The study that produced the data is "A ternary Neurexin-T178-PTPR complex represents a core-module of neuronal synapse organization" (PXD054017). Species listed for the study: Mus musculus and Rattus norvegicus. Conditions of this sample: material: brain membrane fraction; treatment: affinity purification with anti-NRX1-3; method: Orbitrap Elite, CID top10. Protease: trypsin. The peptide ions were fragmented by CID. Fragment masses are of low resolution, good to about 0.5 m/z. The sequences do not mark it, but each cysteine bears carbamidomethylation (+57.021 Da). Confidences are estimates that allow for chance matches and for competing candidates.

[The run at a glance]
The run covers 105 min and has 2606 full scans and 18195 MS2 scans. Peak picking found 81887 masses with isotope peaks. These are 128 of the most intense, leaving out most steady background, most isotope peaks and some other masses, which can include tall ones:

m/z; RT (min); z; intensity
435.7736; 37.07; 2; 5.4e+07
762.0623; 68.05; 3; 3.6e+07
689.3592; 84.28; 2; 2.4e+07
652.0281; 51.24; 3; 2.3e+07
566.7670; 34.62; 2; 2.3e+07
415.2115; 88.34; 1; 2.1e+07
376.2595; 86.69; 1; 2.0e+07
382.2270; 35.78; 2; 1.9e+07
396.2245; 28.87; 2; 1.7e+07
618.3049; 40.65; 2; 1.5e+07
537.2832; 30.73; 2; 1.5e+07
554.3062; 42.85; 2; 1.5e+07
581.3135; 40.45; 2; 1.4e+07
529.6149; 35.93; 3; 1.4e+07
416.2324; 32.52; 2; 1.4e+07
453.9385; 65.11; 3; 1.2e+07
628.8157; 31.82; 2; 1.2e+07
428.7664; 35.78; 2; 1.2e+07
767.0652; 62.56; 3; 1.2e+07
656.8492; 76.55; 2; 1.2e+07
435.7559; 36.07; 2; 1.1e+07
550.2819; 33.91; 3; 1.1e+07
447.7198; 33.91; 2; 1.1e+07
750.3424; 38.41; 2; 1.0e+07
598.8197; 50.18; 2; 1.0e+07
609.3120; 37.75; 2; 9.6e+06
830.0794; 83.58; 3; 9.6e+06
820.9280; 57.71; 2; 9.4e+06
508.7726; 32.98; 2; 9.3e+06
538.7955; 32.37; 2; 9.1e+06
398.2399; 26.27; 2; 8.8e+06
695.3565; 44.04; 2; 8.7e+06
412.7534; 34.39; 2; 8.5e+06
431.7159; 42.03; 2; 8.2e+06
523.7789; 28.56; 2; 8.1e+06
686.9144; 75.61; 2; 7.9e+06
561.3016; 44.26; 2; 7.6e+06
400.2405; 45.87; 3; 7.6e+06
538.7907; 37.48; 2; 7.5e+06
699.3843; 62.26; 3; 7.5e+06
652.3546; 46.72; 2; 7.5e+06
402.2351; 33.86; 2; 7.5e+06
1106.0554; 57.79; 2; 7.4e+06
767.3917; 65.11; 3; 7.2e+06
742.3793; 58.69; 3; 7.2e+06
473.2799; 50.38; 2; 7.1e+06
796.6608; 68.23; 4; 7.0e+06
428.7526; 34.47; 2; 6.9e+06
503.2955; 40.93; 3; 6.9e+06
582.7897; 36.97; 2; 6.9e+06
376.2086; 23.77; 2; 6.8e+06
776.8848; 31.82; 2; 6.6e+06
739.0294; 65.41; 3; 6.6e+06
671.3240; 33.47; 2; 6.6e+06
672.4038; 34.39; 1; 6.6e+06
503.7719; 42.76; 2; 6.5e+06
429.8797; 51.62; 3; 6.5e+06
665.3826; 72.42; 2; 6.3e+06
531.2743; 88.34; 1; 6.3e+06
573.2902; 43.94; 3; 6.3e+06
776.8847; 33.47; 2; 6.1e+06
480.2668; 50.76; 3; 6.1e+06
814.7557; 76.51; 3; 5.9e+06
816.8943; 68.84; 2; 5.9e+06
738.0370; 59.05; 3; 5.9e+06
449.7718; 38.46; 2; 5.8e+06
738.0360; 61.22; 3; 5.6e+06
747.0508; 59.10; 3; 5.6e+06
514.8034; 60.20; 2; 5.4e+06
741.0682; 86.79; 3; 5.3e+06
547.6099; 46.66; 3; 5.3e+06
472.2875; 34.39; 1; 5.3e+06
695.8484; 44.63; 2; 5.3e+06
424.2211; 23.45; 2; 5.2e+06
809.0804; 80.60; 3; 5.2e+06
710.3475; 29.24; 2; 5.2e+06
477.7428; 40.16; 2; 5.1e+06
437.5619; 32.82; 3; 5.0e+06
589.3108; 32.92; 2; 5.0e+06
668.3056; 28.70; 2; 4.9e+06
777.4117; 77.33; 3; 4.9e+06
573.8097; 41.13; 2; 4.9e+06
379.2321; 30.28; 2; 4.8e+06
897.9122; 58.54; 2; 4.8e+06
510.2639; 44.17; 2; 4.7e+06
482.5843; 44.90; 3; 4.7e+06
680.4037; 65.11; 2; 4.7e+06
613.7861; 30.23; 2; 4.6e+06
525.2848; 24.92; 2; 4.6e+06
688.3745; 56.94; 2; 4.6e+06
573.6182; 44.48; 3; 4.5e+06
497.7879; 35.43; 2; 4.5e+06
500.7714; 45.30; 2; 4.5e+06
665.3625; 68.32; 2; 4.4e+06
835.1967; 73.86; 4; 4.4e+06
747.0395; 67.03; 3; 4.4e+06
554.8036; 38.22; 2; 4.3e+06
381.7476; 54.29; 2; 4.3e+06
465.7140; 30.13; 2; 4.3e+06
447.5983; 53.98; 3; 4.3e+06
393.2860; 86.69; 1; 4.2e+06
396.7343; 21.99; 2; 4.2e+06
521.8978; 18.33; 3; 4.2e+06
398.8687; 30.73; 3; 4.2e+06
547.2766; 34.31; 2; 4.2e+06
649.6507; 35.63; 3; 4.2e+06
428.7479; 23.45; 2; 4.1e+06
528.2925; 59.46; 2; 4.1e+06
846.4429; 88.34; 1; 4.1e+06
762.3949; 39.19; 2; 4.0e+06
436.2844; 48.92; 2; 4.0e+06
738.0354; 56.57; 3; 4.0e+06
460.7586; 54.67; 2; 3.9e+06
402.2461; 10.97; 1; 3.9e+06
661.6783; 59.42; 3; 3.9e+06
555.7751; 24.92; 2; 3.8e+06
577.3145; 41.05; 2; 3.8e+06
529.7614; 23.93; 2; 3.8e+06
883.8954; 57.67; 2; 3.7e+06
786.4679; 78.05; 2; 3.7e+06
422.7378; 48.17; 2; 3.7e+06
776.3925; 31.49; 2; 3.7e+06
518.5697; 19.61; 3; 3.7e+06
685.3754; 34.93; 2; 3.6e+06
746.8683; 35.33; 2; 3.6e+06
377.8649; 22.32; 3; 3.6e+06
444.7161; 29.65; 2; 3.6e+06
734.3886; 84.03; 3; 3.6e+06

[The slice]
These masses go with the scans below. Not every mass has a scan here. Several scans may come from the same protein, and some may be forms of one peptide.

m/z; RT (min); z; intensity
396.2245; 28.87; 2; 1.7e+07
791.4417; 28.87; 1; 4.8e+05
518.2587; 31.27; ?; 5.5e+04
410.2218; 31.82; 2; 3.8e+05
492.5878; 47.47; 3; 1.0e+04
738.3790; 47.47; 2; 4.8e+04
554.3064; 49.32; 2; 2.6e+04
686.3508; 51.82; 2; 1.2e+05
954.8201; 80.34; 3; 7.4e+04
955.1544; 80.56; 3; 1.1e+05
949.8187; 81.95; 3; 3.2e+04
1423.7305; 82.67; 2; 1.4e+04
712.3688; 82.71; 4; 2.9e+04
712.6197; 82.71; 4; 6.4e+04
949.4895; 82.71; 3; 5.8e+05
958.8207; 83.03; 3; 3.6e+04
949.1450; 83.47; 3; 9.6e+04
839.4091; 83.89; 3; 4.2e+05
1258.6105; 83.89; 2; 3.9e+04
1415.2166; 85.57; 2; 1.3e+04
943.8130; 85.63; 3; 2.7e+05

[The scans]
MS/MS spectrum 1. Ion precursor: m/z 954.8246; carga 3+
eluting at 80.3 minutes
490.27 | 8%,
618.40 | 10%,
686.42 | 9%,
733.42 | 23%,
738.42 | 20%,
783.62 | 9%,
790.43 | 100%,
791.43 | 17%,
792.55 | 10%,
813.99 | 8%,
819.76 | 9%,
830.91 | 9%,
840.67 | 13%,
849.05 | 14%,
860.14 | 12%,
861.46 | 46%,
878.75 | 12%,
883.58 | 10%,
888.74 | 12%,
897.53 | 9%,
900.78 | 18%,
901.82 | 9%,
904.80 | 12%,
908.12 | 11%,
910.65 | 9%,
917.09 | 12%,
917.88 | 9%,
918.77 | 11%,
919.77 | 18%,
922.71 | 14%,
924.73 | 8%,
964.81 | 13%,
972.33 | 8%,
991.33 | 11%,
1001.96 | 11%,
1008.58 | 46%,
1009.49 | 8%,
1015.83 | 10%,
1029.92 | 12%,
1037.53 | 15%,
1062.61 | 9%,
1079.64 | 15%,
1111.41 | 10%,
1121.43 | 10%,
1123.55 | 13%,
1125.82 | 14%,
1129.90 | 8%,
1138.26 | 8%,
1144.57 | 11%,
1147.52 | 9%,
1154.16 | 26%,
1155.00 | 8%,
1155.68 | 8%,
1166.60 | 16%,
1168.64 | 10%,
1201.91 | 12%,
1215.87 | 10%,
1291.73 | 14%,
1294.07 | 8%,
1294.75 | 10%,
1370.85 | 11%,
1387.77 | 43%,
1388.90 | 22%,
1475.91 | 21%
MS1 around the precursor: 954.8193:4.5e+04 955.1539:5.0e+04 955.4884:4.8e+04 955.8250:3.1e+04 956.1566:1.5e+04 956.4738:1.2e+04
Peak annotations: y7 (790.43); y9 (1008.58); y8 (861.46); b12 (1387.77); y6 (733.42); b12 M+1 (1388.90); y14 (1475.91); y14(2+) (738.42); y7 M+1 (791.43); y11 (1166.60); y10 (1079.64); b15(2+) (849.05); y16(2+) (860.14); y17(2+) (917.09); b10 (1144.57); y5 (618.40); b16-18(2+) (883.58); b14-18(2+) (783.62); y9 M+1 (1009.49); y4 (490.27)
Best match: QTIQVSLM(+15.99)LNGWPVISAFAGDQDVTR (confidence 0.98)
Protein: Cerebellin-1 (Cbln1, Q9R171)

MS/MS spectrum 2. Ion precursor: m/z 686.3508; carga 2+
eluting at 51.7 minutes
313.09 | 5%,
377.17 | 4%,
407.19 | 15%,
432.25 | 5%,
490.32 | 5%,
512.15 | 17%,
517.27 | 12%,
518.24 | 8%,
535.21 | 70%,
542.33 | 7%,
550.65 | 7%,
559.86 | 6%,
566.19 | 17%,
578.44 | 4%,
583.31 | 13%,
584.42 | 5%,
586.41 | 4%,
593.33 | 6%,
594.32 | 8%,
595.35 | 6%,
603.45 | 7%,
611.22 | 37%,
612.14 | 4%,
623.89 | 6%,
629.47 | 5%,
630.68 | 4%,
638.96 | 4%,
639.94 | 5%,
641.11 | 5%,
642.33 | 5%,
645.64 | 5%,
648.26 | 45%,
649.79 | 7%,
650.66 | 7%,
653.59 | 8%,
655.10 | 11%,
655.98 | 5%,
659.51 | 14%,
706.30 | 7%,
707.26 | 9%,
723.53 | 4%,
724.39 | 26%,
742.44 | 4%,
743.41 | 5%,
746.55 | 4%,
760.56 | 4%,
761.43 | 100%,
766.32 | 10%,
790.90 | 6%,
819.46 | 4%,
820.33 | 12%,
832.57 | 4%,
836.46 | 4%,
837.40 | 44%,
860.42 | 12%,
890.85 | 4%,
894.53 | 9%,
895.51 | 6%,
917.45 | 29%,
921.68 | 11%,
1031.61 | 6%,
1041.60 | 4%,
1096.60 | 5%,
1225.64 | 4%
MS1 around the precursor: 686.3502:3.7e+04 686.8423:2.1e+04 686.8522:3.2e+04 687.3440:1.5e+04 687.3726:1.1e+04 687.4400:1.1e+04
Peak annotations: no assignments
Best match: no reliable match

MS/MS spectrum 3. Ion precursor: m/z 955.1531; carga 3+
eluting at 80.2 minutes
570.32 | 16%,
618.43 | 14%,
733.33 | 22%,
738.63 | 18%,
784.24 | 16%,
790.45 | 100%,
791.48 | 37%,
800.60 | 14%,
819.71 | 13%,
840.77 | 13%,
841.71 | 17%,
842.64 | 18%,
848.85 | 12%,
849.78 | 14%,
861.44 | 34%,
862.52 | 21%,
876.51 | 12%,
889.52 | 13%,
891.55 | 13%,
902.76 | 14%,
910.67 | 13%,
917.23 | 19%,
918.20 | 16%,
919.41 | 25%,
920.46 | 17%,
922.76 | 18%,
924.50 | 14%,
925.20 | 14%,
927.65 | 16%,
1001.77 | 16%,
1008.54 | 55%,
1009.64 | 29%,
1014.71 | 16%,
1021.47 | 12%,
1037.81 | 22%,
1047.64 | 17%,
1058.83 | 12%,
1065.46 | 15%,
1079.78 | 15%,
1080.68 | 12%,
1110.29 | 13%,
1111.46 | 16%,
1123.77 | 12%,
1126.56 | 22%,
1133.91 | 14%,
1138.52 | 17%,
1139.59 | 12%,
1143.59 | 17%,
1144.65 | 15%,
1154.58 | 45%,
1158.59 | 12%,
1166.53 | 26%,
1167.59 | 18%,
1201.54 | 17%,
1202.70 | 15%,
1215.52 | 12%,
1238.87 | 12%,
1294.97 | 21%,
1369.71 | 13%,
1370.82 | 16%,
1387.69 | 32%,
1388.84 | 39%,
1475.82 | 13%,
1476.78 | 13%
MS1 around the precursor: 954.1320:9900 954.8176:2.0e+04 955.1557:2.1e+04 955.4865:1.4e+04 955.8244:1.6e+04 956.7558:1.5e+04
Peak annotations: y7 (790.45); y9 (1008.54); y7 M+1 (791.48); y8 (861.44); b12 (1387.69); y9 M+1 (1009.64); y11 (1166.53); y6 (733.33); b10-18 (1126.56); y8 M+1 (862.52); y17(2+) (917.23); y11 M+1 (1167.59); y14(2+) (738.63); b11 (1201.54); b5 (570.32); b18(2+) (1001.77); b20(2+) (1065.46); b11 M+1 (1202.70); y5 (618.43); a8 (889.52); y14 (1475.82); b12-18 (1369.71); y14 M+1 (1476.78); b15(2+) (848.85)
Best match: QTIQVSLM(+15.99)LNGWPVISAFAGDQDVTR isolated at M+1 (confidence 0.90)
Protein: Cerebellin-1 (Cbln1, Q9R171)

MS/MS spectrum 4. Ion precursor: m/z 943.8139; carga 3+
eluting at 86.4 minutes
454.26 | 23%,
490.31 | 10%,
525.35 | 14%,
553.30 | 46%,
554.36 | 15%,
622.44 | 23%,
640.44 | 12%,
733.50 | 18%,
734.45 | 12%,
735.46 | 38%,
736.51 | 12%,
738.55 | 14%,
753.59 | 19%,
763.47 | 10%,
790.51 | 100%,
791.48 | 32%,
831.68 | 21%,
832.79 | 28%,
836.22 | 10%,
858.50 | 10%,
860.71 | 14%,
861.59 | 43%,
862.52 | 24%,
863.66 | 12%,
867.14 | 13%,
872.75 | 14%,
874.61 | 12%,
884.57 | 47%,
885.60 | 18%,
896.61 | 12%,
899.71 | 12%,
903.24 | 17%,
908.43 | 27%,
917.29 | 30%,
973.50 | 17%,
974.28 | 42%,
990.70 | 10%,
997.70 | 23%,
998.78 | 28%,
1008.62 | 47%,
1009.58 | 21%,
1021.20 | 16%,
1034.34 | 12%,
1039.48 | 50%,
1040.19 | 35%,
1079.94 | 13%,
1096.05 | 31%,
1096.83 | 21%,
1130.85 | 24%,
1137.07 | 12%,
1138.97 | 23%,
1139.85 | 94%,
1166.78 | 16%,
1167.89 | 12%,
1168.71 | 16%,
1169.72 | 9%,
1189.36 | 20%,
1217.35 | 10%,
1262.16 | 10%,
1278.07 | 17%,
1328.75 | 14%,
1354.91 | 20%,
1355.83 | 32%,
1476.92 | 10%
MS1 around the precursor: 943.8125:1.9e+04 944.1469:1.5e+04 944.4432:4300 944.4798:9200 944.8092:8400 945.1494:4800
Relative to scan 1, the neutral mass is about 33.03 Da lighter. Shared peaks include scan 1's y4, y6, y7, y8, y9, y11, y14(2+) and y17(2+). Moved by the same mass, divided by the ion's charge: that scan's b12 to 1354.91, b15(2+) to 832.79.
Peak annotations: y7 (790.51); y19(2+) (1039.48); y9 (1008.62); b8 (884.57); b5 (553.30); y8 (861.59); b7-18 (735.46); b20-18(2+) (1040.19); y7 M+1 (791.48); y20(2+) (1096.05); y17(2+) (917.29); b15(2+) (832.79); y8 M+1 (862.52); b4 (454.26); b9 (997.70); b6-18 (622.44); y15(2+) (831.68); y9 M+1 (1009.58); b12 (1354.91); b7 (753.59); y6 (733.50); b8 M+1 (885.60); y18(2+) (973.50); b24(2+) (1278.07); y11 (1166.78); b11 (1168.71); b5 M+1 (554.36); y14(2+) (738.55); b16-18(2+) (867.14); y11 M+1 (1167.89); b6 (640.44); y4 (490.31); b11 M+1 (1169.72)
Best match: (-17.03)-QTIQVSLMLNGWPVISAFAGDQDVTR (confidence 0.99)
Protein: Cerebellin-1 (Cbln1, Q9R171)

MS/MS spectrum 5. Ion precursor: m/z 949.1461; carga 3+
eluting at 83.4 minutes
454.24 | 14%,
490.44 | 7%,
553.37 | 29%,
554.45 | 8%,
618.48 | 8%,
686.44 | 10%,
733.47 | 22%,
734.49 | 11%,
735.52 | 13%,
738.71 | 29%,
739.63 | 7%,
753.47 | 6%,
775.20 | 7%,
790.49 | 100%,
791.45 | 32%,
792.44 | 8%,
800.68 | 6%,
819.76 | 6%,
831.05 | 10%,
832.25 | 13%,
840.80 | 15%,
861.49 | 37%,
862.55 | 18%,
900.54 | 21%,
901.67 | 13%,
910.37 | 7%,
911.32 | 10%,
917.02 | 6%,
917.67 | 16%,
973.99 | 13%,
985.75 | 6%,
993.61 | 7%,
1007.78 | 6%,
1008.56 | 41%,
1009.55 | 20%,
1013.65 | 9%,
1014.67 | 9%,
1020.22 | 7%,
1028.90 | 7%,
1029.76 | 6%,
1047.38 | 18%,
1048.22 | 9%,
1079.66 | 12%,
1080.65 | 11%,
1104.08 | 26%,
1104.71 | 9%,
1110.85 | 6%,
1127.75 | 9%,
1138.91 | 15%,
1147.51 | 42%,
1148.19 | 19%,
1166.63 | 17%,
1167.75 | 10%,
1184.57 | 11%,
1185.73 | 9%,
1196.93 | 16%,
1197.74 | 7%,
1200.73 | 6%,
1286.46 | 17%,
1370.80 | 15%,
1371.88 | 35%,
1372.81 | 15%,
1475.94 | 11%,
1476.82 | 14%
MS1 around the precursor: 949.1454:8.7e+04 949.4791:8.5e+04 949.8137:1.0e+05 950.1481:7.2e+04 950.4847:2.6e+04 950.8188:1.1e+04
Against scan 4, this peptide measures about 16.00 Da heavier. Shared peaks include that scan's y4, y6, y7, y8, y9, y11, y14(2+) and y17(2+). Shifted by that mass, divided by the ion's charge: that scan's b8 to 900.54, b9 to 1013.65, b11 to 1184.57, b12 to 1370.80, b15(2+) to 840.80.
Peak annotations: y7 (790.49); y21(2+) (1147.51); y9 (1008.56); y8 (861.49); y7 M+1 (791.45); b5 (553.37); y14(2+) (738.71); y6 (733.47); b8 (900.54); y9 M+1 (1009.55); y19(2+) (1047.38); y8 M+1 (862.55); y11 (1166.63); y22(2+) (1196.93); b15(2+) (840.80); b12 (1370.80); b4 (454.24); b8 M+1 (901.67); b7-18 (735.52); y10 (1079.66); b11 (1184.57); y14 (1475.94); y11 M+1 (1167.75); b9 (1013.65); b10 (1127.75); b11 M+1 (1185.73); y5 (618.48); b5 M+1 (554.45); y4 (490.44); b19(2+) (1028.90); b14-18(2+) (775.20); b7 (753.47); y17(2+) (917.02)
Best match: (-17.03)-QTIQVSLM(+15.99)LNGWPVISAFAGDQDVTR (confidence 0.99)
Protein: Cerebellin-1 (Cbln1, Q9R171)

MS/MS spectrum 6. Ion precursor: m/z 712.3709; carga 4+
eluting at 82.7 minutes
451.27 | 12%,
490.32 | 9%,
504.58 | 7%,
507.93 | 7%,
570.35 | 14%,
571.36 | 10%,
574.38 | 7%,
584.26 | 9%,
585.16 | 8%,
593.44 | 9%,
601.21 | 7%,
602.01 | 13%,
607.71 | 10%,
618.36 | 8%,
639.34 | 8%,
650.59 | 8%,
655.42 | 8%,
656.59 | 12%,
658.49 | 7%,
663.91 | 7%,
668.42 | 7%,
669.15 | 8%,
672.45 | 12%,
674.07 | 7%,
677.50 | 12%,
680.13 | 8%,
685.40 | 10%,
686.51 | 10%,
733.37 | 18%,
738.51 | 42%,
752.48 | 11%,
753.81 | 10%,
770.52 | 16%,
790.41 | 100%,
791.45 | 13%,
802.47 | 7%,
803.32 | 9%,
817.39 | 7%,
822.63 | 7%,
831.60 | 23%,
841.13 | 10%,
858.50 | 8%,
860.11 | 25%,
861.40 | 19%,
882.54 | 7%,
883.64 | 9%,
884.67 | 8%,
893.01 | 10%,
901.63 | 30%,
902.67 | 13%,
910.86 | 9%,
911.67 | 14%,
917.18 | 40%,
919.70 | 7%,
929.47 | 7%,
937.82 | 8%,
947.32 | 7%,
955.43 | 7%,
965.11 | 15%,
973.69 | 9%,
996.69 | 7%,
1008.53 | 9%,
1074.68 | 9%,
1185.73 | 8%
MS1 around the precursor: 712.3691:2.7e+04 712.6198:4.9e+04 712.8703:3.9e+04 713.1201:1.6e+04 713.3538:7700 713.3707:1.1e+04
Relative to scan 1, this peptide measures about 16.00 Da lighter. Recurring here: that scan's y5, y6, y7, y8, y9, y14(2+), y16(2+) and y17(2+). Shifted by that mass, divided by the ion's charge: scan 1's b15(2+) to 841.13.
Peak annotations: y7 (790.41); y14(2+) (738.51); y17(2+) (917.18); b8 (901.63); y16(2+) (860.11); y15(2+) (831.60); y8 (861.40); y6 (733.37); b7 (770.52); b5 (570.35); b8 M+1 (902.67); y7 M+1 (791.45); b7-18 (752.48); b15(2+) (841.13); y9 (1008.53); y4 (490.32); y18(2+) (973.69); y5 (618.36); b11 (1185.73); b6-18 (639.34)
Best match: QTIQVSLMLNGWPVISAFAGDQDVTR (confidence 0.99)
Protein: Cerebellin-1 (Cbln1, Q9R171)

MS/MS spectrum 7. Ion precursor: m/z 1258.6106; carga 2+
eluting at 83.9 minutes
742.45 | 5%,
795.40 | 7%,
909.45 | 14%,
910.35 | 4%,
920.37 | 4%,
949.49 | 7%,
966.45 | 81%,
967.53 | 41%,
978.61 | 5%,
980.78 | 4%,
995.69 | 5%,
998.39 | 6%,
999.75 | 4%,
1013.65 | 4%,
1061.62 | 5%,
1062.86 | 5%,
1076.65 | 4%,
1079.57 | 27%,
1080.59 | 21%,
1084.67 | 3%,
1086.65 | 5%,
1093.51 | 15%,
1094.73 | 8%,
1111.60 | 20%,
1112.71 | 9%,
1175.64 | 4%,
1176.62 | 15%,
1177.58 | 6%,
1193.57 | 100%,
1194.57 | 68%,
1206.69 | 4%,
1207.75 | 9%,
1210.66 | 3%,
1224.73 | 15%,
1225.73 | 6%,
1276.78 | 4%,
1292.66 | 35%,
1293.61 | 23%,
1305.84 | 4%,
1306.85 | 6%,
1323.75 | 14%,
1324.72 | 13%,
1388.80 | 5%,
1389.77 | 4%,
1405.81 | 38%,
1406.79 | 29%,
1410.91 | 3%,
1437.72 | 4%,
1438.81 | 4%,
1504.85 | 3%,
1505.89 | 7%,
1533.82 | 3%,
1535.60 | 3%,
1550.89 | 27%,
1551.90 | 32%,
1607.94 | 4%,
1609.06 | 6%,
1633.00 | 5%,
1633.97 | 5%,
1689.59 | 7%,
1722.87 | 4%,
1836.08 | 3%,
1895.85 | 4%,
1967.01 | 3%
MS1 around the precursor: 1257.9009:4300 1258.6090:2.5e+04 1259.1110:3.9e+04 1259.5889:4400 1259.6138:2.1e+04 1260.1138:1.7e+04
Peak annotations: y10 (1193.57); y8 (966.45); y10 M+1 (1194.57); y8 M+1 (967.53); y12 (1405.81); y11 (1292.66); y12 M+1 (1406.79); y9 (1079.57); b13 (1550.89); y11 M+1 (1293.61); y9 M+1 (1080.59); b9 (1111.60); y10-17 (1176.62); b9-18 (1093.51); b10 (1224.73); y7 (909.45); b11 (1323.75); b11 M+1 (1324.72); b9 M+1 (1112.71); b10-17 (1207.75); y8-17 (949.49); y6 (795.40); b11-17 (1306.85); y10-17 M+1 (1177.58); b10 M+1 (1225.73); y14 M+1 (1633.97); y14 (1633.00); y9-18 (1061.62); y12-17 (1388.80); y7 M+1 (910.35); y12-17 M+1 (1389.77); b10-18 (1206.69); b11-18 (1305.84); b12 M+1 (1438.81); y10-18 (1175.64); b14 (1607.94); b12 (1437.72); y13 (1504.85); b16 (1836.08); b13-17 (1533.82)
Best match: TMIIYFDQVLVNIGNNFDS(+27.99)ER (confidence 0.85) / none of these (confidence 0.15)
Protein: Cerebellin-1 (Cbln1, Q9R171)

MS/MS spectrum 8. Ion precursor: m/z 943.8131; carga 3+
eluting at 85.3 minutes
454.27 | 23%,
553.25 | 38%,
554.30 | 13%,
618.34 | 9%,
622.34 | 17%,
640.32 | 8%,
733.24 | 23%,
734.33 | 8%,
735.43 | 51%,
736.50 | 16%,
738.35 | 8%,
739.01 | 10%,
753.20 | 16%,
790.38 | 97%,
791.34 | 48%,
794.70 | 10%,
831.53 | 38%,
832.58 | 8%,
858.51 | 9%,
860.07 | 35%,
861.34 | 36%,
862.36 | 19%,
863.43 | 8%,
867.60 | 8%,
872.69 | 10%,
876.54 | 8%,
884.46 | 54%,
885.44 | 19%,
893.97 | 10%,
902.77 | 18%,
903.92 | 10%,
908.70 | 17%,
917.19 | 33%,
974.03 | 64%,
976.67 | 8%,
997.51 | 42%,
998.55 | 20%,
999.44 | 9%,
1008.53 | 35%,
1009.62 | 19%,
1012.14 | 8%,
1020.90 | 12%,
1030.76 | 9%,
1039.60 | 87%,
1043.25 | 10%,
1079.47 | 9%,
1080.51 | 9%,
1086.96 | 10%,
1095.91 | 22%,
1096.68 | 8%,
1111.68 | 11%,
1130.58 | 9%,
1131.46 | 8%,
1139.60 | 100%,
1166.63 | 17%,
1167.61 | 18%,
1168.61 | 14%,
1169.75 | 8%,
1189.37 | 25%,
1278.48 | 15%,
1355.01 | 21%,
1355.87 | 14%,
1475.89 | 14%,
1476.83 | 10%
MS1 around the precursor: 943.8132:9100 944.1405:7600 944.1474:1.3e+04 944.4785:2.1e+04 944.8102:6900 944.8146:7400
Same precursor as scan 4. The peaks in common include that scan's y7, y8, y9, y11, y14(2+), y15(2+), y17(2+) and y20(2+).
Peak annotations: y7 (790.38); b8 (884.46); b7-18 (735.43); y7 M+1 (791.34); b9 (997.51); b5 (553.25); y15(2+) (831.53); y8 (861.34); y9 (1008.53); y16(2+) (860.07); y17(2+) (917.19); y6 (733.24); b4 (454.27); y20(2+) (1095.91); b9 M+1 (998.55); y9 M+1 (1009.62); y8 M+1 (862.36); b8 M+1 (885.44); b6-18 (622.34); y11 (1166.63); b7-18 M+1 (736.50); y14 (1475.89); b5 M+1 (554.30); b10 (1111.68); y14 M+1 (1476.83); y5 (618.34); y10 (1079.47); y6 M+1 (734.33); y14(2+) (738.35); b6 (640.32)
Best match: (-17.03)-QTIQVSLMLNGWPVISAFAGDQDVTR (confidence 0.99)
Protein: Cerebellin-1 (Cbln1, Q9R171)

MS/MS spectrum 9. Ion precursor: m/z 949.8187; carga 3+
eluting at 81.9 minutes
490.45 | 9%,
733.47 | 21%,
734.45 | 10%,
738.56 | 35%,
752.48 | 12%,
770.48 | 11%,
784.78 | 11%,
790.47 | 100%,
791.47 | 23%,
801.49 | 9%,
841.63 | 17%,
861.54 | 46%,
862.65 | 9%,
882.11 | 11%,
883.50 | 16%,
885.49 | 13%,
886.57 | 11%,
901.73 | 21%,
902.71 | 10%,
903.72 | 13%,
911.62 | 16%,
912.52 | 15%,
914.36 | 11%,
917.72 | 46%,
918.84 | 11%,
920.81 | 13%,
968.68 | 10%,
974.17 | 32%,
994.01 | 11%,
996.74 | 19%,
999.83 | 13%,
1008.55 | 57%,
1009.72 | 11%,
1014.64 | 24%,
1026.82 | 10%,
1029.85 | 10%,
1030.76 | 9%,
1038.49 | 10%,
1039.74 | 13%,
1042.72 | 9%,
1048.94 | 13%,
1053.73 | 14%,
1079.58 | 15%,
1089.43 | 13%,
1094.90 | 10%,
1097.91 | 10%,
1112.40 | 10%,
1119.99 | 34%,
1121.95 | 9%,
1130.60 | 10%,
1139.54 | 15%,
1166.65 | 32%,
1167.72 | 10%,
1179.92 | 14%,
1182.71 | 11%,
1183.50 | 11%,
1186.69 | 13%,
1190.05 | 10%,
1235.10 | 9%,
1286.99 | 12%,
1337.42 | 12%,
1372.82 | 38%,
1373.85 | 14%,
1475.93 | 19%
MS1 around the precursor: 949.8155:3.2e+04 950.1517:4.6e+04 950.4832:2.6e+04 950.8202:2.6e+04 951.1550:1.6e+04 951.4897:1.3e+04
Against scan 6, this peptide measures about 0.98 Da heavier. Shared peaks include scan 6's b8, y4, y6, y7, y8, y9, y14(2+) and y18(2+).
Peak annotations: y7 (790.47); y9 (1008.55); y17(2+) (917.72); y8 (861.54); b12 (1372.82); y14(2+) (738.56); y18(2+) (974.17); y11 (1166.65); b9 (1014.64); y7 M+1 (791.47); b8 (901.73); y6 (733.47); y14 (1475.93); b15(2+) (841.63); b17-18(2+) (911.62); y10 (1079.58); b12 M+1 (1373.85); b22(2+) (1179.92); b17(2+) (920.81); y19(2+) (1039.74); b11 (1186.69); b24(2+) (1286.99); b25(2+) (1337.42); b7 (770.48); y9 M+1 (1009.72); b19(2+) (1029.85); y11 M+1 (1167.72); b8 M+1 (902.71); y6 M+1 (734.45); y4 (490.45); y8 M+1 (862.65)
Best match: QTIQVSLMLN(+0.98)GWPVISAFAGDQDVTR (confidence 0.95)
Protein: Cerebellin-1 (Cbln1, Q9R171)

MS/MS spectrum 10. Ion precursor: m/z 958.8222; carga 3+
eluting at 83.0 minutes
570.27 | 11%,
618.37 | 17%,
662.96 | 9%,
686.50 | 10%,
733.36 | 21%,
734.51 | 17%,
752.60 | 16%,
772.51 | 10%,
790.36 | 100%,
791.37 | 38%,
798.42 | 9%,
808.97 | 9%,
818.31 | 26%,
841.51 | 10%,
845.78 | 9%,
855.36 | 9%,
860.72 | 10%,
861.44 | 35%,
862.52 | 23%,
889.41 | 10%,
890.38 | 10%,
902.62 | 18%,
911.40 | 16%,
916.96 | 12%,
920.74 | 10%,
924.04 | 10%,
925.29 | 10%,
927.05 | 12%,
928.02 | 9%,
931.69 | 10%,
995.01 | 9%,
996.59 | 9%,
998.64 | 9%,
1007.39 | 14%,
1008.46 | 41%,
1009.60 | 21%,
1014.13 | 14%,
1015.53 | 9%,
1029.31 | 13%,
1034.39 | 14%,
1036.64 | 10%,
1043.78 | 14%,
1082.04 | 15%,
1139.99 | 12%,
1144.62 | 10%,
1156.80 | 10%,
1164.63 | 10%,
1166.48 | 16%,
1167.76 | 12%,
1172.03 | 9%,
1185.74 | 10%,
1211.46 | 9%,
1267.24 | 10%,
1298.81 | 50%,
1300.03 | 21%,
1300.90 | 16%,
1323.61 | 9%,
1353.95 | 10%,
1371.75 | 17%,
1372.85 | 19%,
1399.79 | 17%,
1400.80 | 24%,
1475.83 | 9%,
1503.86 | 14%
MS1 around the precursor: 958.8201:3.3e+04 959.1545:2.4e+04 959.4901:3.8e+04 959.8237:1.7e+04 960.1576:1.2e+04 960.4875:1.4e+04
Peak annotations: no assignments
Best match: no confident match

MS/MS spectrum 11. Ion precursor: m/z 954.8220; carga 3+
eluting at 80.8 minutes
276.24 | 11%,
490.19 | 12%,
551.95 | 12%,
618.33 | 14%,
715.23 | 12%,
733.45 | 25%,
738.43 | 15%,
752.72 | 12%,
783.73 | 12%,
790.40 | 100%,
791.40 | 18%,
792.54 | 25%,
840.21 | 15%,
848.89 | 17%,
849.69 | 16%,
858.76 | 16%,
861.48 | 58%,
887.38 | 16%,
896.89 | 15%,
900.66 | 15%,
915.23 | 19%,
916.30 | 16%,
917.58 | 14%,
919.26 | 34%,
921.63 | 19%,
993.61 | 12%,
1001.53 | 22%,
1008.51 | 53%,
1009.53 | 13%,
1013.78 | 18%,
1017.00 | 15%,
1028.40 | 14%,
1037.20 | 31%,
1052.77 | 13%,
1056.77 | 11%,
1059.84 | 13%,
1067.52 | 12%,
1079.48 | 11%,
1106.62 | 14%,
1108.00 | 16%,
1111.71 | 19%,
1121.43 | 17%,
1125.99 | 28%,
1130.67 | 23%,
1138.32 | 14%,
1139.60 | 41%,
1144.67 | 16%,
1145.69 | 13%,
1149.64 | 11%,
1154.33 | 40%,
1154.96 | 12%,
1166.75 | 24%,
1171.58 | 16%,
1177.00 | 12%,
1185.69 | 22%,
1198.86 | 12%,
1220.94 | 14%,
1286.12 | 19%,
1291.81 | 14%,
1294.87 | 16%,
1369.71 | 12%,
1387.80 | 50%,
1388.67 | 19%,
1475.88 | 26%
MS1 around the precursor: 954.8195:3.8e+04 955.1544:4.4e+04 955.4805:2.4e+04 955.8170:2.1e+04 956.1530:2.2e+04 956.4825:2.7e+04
Same precursor as scan 1. Recurring here: that scan's y6, y7, y8, y9, y10, y11, y14 and y14(2+).
Peak annotations: y7 (790.40); y8 (861.48); y9 (1008.51); b12 (1387.80); b17-18(2+) (919.26); b19(2+) (1037.20); y14 (1475.88); y6 (733.45); b14(2+) (792.54); y11 (1166.75); b18(2+) (1001.53); b12 M+1 (1388.67); y7 M+1 (791.40); b10 (1144.67); y14(2+) (738.43); b15-18(2+) (840.21); b8 (917.58); y21-18(2+) (1138.32); y5 (618.33); b10 M+1 (1145.69); y9 M+1 (1009.53); b14-18(2+) (783.73); b12-18 (1369.71); y11-17 (1149.64); b20-18(2+) (1056.77); y2 (276.24); y10 (1079.48)
Best match: QTIQVSLM(+15.99)LNGWPVISAFAGDQDVTR (confidence 0.90)
Protein: Cerebellin-1 (Cbln1, Q9R171)

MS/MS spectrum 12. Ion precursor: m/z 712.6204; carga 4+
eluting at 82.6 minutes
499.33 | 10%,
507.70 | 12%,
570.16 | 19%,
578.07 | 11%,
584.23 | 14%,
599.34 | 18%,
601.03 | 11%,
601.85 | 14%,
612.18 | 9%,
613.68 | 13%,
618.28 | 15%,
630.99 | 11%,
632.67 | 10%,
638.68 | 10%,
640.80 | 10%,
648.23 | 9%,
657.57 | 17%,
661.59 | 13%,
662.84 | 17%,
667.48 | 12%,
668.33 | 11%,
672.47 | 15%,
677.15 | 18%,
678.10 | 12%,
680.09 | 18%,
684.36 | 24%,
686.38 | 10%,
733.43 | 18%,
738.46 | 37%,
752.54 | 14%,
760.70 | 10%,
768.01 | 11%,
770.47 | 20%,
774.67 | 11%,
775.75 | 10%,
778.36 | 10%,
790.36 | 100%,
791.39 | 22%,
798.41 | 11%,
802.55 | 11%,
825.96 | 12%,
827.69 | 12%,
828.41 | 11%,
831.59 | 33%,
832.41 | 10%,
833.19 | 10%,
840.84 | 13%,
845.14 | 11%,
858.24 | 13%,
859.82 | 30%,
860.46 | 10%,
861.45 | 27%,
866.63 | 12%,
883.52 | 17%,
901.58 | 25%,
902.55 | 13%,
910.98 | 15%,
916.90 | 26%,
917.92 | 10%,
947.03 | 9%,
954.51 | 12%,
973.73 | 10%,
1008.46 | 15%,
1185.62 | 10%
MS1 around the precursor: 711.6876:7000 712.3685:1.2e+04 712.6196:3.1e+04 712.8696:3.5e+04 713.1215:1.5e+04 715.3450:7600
Peak annotations: y7 (790.36); y14(2+) (738.46); y15(2+) (831.59); y8 (861.45); y17(2+) (916.90); b8 (901.58); y7 M+1 (791.39); b7 (770.47); y6 (733.43); b8-18 (883.52); y5 (618.28); y9 (1008.46); b8 M+1 (902.55); y18(2+) (973.73); b11 (1185.62)
Best match: QTIQVSLMLNGWPVISAFAGDQDVTR isolated at M+1 (confidence 0.99)
Protein: Cerebellin-1 (Cbln1, Q9R171)

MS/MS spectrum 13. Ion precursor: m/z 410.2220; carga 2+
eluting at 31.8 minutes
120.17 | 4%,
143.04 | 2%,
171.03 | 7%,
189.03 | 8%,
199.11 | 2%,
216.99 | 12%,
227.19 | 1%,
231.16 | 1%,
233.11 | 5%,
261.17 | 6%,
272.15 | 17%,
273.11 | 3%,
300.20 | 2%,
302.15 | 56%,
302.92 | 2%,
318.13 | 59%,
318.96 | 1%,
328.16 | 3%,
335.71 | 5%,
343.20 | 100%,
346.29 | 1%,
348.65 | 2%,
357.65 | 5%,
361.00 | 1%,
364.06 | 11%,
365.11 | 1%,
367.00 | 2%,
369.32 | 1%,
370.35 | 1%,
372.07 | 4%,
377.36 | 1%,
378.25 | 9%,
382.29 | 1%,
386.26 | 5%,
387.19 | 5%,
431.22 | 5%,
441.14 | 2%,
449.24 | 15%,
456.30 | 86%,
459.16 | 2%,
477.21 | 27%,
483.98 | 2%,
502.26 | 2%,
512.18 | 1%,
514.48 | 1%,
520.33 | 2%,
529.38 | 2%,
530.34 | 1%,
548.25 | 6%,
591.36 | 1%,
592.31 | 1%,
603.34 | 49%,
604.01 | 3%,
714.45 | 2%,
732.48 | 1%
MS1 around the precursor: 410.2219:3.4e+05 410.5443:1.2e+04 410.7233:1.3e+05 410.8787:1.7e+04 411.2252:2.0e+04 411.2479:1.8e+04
Peak annotations: y3 (343.20); y4 (456.30); y5(2+) (302.15); y5 (603.34); b4 (477.21); y2 (272.15); a4 (449.24); b2 (216.99); b3 (364.06); a2 (189.03); b5 (548.25); immonium F (120.17); b2-18 (199.11); b4-18 (459.16); b3 M+1 (365.11)
Best match: ST(+27.99)FIAPR (confidence 0.70) / S(+27.99)TFIAPR (confidence 0.10) / (+27.99)-STFIAPR (confidence 0.05)
Protein: Cerebellin-1 (Cbln1, Q9R171)

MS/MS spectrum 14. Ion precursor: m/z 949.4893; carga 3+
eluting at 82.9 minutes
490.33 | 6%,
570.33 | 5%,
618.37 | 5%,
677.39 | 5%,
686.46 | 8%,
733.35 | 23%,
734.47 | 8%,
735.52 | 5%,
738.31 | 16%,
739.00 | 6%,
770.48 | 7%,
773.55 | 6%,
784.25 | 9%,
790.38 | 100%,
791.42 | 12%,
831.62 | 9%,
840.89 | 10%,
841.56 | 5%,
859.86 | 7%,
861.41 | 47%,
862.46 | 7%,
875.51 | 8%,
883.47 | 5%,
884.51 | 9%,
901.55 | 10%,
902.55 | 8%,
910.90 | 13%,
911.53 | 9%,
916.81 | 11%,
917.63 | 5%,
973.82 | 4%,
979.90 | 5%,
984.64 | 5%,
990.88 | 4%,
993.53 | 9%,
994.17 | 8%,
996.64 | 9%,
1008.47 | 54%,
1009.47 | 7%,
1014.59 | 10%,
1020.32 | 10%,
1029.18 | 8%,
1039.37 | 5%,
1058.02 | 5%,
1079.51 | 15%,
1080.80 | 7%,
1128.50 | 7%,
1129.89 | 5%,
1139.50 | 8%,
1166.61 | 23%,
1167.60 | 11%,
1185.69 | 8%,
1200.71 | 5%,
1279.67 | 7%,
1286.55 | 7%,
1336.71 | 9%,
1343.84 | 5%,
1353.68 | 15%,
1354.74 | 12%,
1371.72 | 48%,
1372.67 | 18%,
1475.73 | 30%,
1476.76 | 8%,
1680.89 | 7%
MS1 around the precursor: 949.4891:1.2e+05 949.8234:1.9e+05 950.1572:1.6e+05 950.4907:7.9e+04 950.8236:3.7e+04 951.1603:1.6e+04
The same neutral mass as scan 6, in a different charge state and at about the same time. Recurring here: that scan's y6, y7, y8, y9, y14(2+), y15(2+), y16(2+) and y17(2+).
Peak annotations: y7 (790.38); y9 (1008.47); b12 (1371.72); y8 (861.41); y14 (1475.73); y11 (1166.61); y6 (733.35); b12 M+1 (1372.67); y14(2+) (738.31); y10 (1079.51); b12-18 (1353.68); b17-18(2+) (910.90); b12-18 M+1 (1354.74); y7 M+1 (791.42); y17(2+) (916.81); b19-18(2+) (1020.32); b15(2+) (840.89); b8 (901.55); b9 (1014.59); b16(2+) or b8-17 (884.51); b25(2+) (1336.71); b9-18 (996.64); b14(2+) (784.25); b18(2+) (993.53); y15(2+) (831.62); b19(2+) (1029.18); b12(2+) (686.46); b11 (1185.69); y6 M+1 (734.47); b16-18(2+) (875.51); y14 M+1 (1476.76); y12 (1279.67); y9 M+1 (1009.47); y8 M+1 (862.46); y16(2+) (859.86); b10 (1128.50); b15 (1680.89); b7 (770.48); y4 (490.33); b5 (570.33); y5 (618.37); b18-18(2+) (984.64); b8-18 (883.47)
Best match: QTIQVSLMLNGWPVISAFAGDQDVTR (confidence 0.99)
Protein: Cerebellin-1 (Cbln1, Q9R171)

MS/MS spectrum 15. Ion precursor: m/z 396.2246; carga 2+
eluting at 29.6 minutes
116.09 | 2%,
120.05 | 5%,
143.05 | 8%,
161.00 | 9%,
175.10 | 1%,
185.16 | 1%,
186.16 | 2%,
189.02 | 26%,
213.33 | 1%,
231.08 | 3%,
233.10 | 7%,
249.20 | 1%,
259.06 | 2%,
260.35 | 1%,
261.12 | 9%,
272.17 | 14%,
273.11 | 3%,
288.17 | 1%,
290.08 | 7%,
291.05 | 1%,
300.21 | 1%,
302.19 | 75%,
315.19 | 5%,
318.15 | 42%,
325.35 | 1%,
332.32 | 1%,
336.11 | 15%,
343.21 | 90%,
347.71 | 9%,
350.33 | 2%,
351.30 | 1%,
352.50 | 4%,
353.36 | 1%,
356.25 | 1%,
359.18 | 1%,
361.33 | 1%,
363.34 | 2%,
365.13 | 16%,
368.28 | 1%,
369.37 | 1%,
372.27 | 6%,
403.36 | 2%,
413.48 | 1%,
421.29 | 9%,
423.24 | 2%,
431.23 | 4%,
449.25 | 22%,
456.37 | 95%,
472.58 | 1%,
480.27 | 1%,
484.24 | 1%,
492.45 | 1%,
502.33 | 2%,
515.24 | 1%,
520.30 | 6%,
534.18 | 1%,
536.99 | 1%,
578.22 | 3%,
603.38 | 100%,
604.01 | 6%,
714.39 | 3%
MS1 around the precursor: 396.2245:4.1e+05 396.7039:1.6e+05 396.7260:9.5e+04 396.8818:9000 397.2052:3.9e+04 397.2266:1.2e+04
Peak annotations: y5 (603.38); y4 (456.37); y3 (343.21); y5(2+) (302.19); b3-18 (318.15); b2 (189.02); b4 (449.25); b3 (336.11); y2 (272.17); a2 (161.00); a4 (421.29); b5 (520.30); immonium F (120.05); b4-18 (431.23); b5-18 (502.33)
Best match: STFIAPR (confidence 0.99)
Protein: Cerebellin-1 (Cbln1, Q9R171)

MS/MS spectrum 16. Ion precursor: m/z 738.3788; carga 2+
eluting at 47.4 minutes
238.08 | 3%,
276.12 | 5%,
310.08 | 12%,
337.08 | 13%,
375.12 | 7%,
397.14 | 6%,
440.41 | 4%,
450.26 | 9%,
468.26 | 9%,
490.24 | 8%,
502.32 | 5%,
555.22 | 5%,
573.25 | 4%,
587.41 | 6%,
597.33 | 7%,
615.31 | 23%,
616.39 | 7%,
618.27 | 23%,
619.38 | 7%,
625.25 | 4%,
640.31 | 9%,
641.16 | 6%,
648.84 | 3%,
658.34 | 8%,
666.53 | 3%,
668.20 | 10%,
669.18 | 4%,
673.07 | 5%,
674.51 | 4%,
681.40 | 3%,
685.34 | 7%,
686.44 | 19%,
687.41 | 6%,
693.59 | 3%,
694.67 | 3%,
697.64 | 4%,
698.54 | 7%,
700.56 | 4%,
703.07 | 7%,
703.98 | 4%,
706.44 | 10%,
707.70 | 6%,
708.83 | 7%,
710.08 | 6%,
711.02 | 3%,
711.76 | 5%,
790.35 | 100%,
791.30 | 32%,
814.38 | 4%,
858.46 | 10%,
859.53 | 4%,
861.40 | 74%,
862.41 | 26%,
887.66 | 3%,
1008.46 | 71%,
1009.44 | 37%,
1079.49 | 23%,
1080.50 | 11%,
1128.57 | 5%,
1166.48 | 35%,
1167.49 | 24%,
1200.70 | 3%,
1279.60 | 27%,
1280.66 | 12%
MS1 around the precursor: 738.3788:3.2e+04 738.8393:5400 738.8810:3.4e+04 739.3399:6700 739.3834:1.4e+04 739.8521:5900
Against scan 14, this peptide measures about 1370.70 Da lighter. Recurring here: scan 14's y4, y5, y7, y8, y9, y10, y11 and y12. Shifted by that mass: scan 14's b15 to 310.08 (b3 here).
Peak annotations: y7 (790.35); y8 (861.40); y9 (1008.46); y9 M+1 (1009.44); y11 (1166.48); y7 M+1 (791.30); y12 (1279.60); y8 M+1 (862.41); y11 M+1 (1167.49); y10 (1079.49); y5 (618.27); b6 (615.31); b7 (686.44); y12 M+1 (1280.66); b3 (310.08); y10 M+1 (1080.50); b9 (858.46); b5-18 (450.26); b5 (468.26); y12(2+) (640.31); y4 (490.24); a7 (658.34); y3 (375.12); b6 M+1 (616.39); b6-18 (597.33); y5 M+1 (619.38); b7 M+1 (687.41); a6 (587.41); b4 (397.14); y2 (276.12); b9 M+1 (859.53); a5 (440.41); b12 (1200.70)
Best match: PVISAFAGDQDVTR (confidence 0.99)
Protein: Cerebellin-1 (Cbln1, Q9R171) (or a close relative)

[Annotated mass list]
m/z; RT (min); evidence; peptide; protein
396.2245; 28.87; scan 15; STFIAPR; Cbln1
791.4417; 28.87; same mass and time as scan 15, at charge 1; STFIAPR; Cbln1
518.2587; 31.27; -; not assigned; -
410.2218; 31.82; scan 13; ST(+27.99)FIAPR (site uncertain); Cbln1
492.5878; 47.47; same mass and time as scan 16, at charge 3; PVISAFAGDQDVTR; Cbln1 (or a close relative)
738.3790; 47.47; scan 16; PVISAFAGDQDVTR; Cbln1 (or a close relative)
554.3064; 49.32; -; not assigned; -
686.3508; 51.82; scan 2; not assigned; -
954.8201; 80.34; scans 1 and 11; QTIQVSLM(+15.99)LNGWPVISAFAGDQDVTR; Cbln1
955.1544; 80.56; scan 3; QTIQVSLM(+15.99)LNGWPVISAFAGDQDVTR isolated at M+1; Cbln1
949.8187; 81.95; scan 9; QTIQVSLMLN(+0.98)GWPVISAFAGDQDVTR; Cbln1
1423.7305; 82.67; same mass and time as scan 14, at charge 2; QTIQVSLMLNGWPVISAFAGDQDVTR; Cbln1
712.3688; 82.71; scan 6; QTIQVSLMLNGWPVISAFAGDQDVTR; Cbln1
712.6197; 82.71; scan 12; QTIQVSLMLNGWPVISAFAGDQDVTR isolated at M+1; Cbln1
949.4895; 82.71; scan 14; QTIQVSLMLNGWPVISAFAGDQDVTR; Cbln1
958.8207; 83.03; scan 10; not assigned; -
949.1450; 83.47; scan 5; (-17.03)-QTIQVSLM(+15.99)LNGWPVISAFAGDQDVTR; Cbln1
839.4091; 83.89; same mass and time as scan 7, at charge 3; TMIIYFDQVLVNIGNNFDS(+27.99)ER; Cbln1
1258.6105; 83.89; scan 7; TMIIYFDQVLVNIGNNFDS(+27.99)ER; Cbln1
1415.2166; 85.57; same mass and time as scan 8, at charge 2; (-17.03)-QTIQVSLMLNGWPVISAFAGDQDVTR; Cbln1
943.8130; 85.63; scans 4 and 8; (-17.03)-QTIQVSLMLNGWPVISAFAGDQDVTR; Cbln1

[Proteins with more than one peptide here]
- Scans 1, 3, 4, 5, 6, 7, 8, 9, 11, 12, 13, 14, 15 and 16: 4 peptides of Cerebellin-1 (Cbln1, Q9R171). These scans cover residues 81-108 and 125-150 of its 193 residues. 1 of the peptides could also come from a close relative.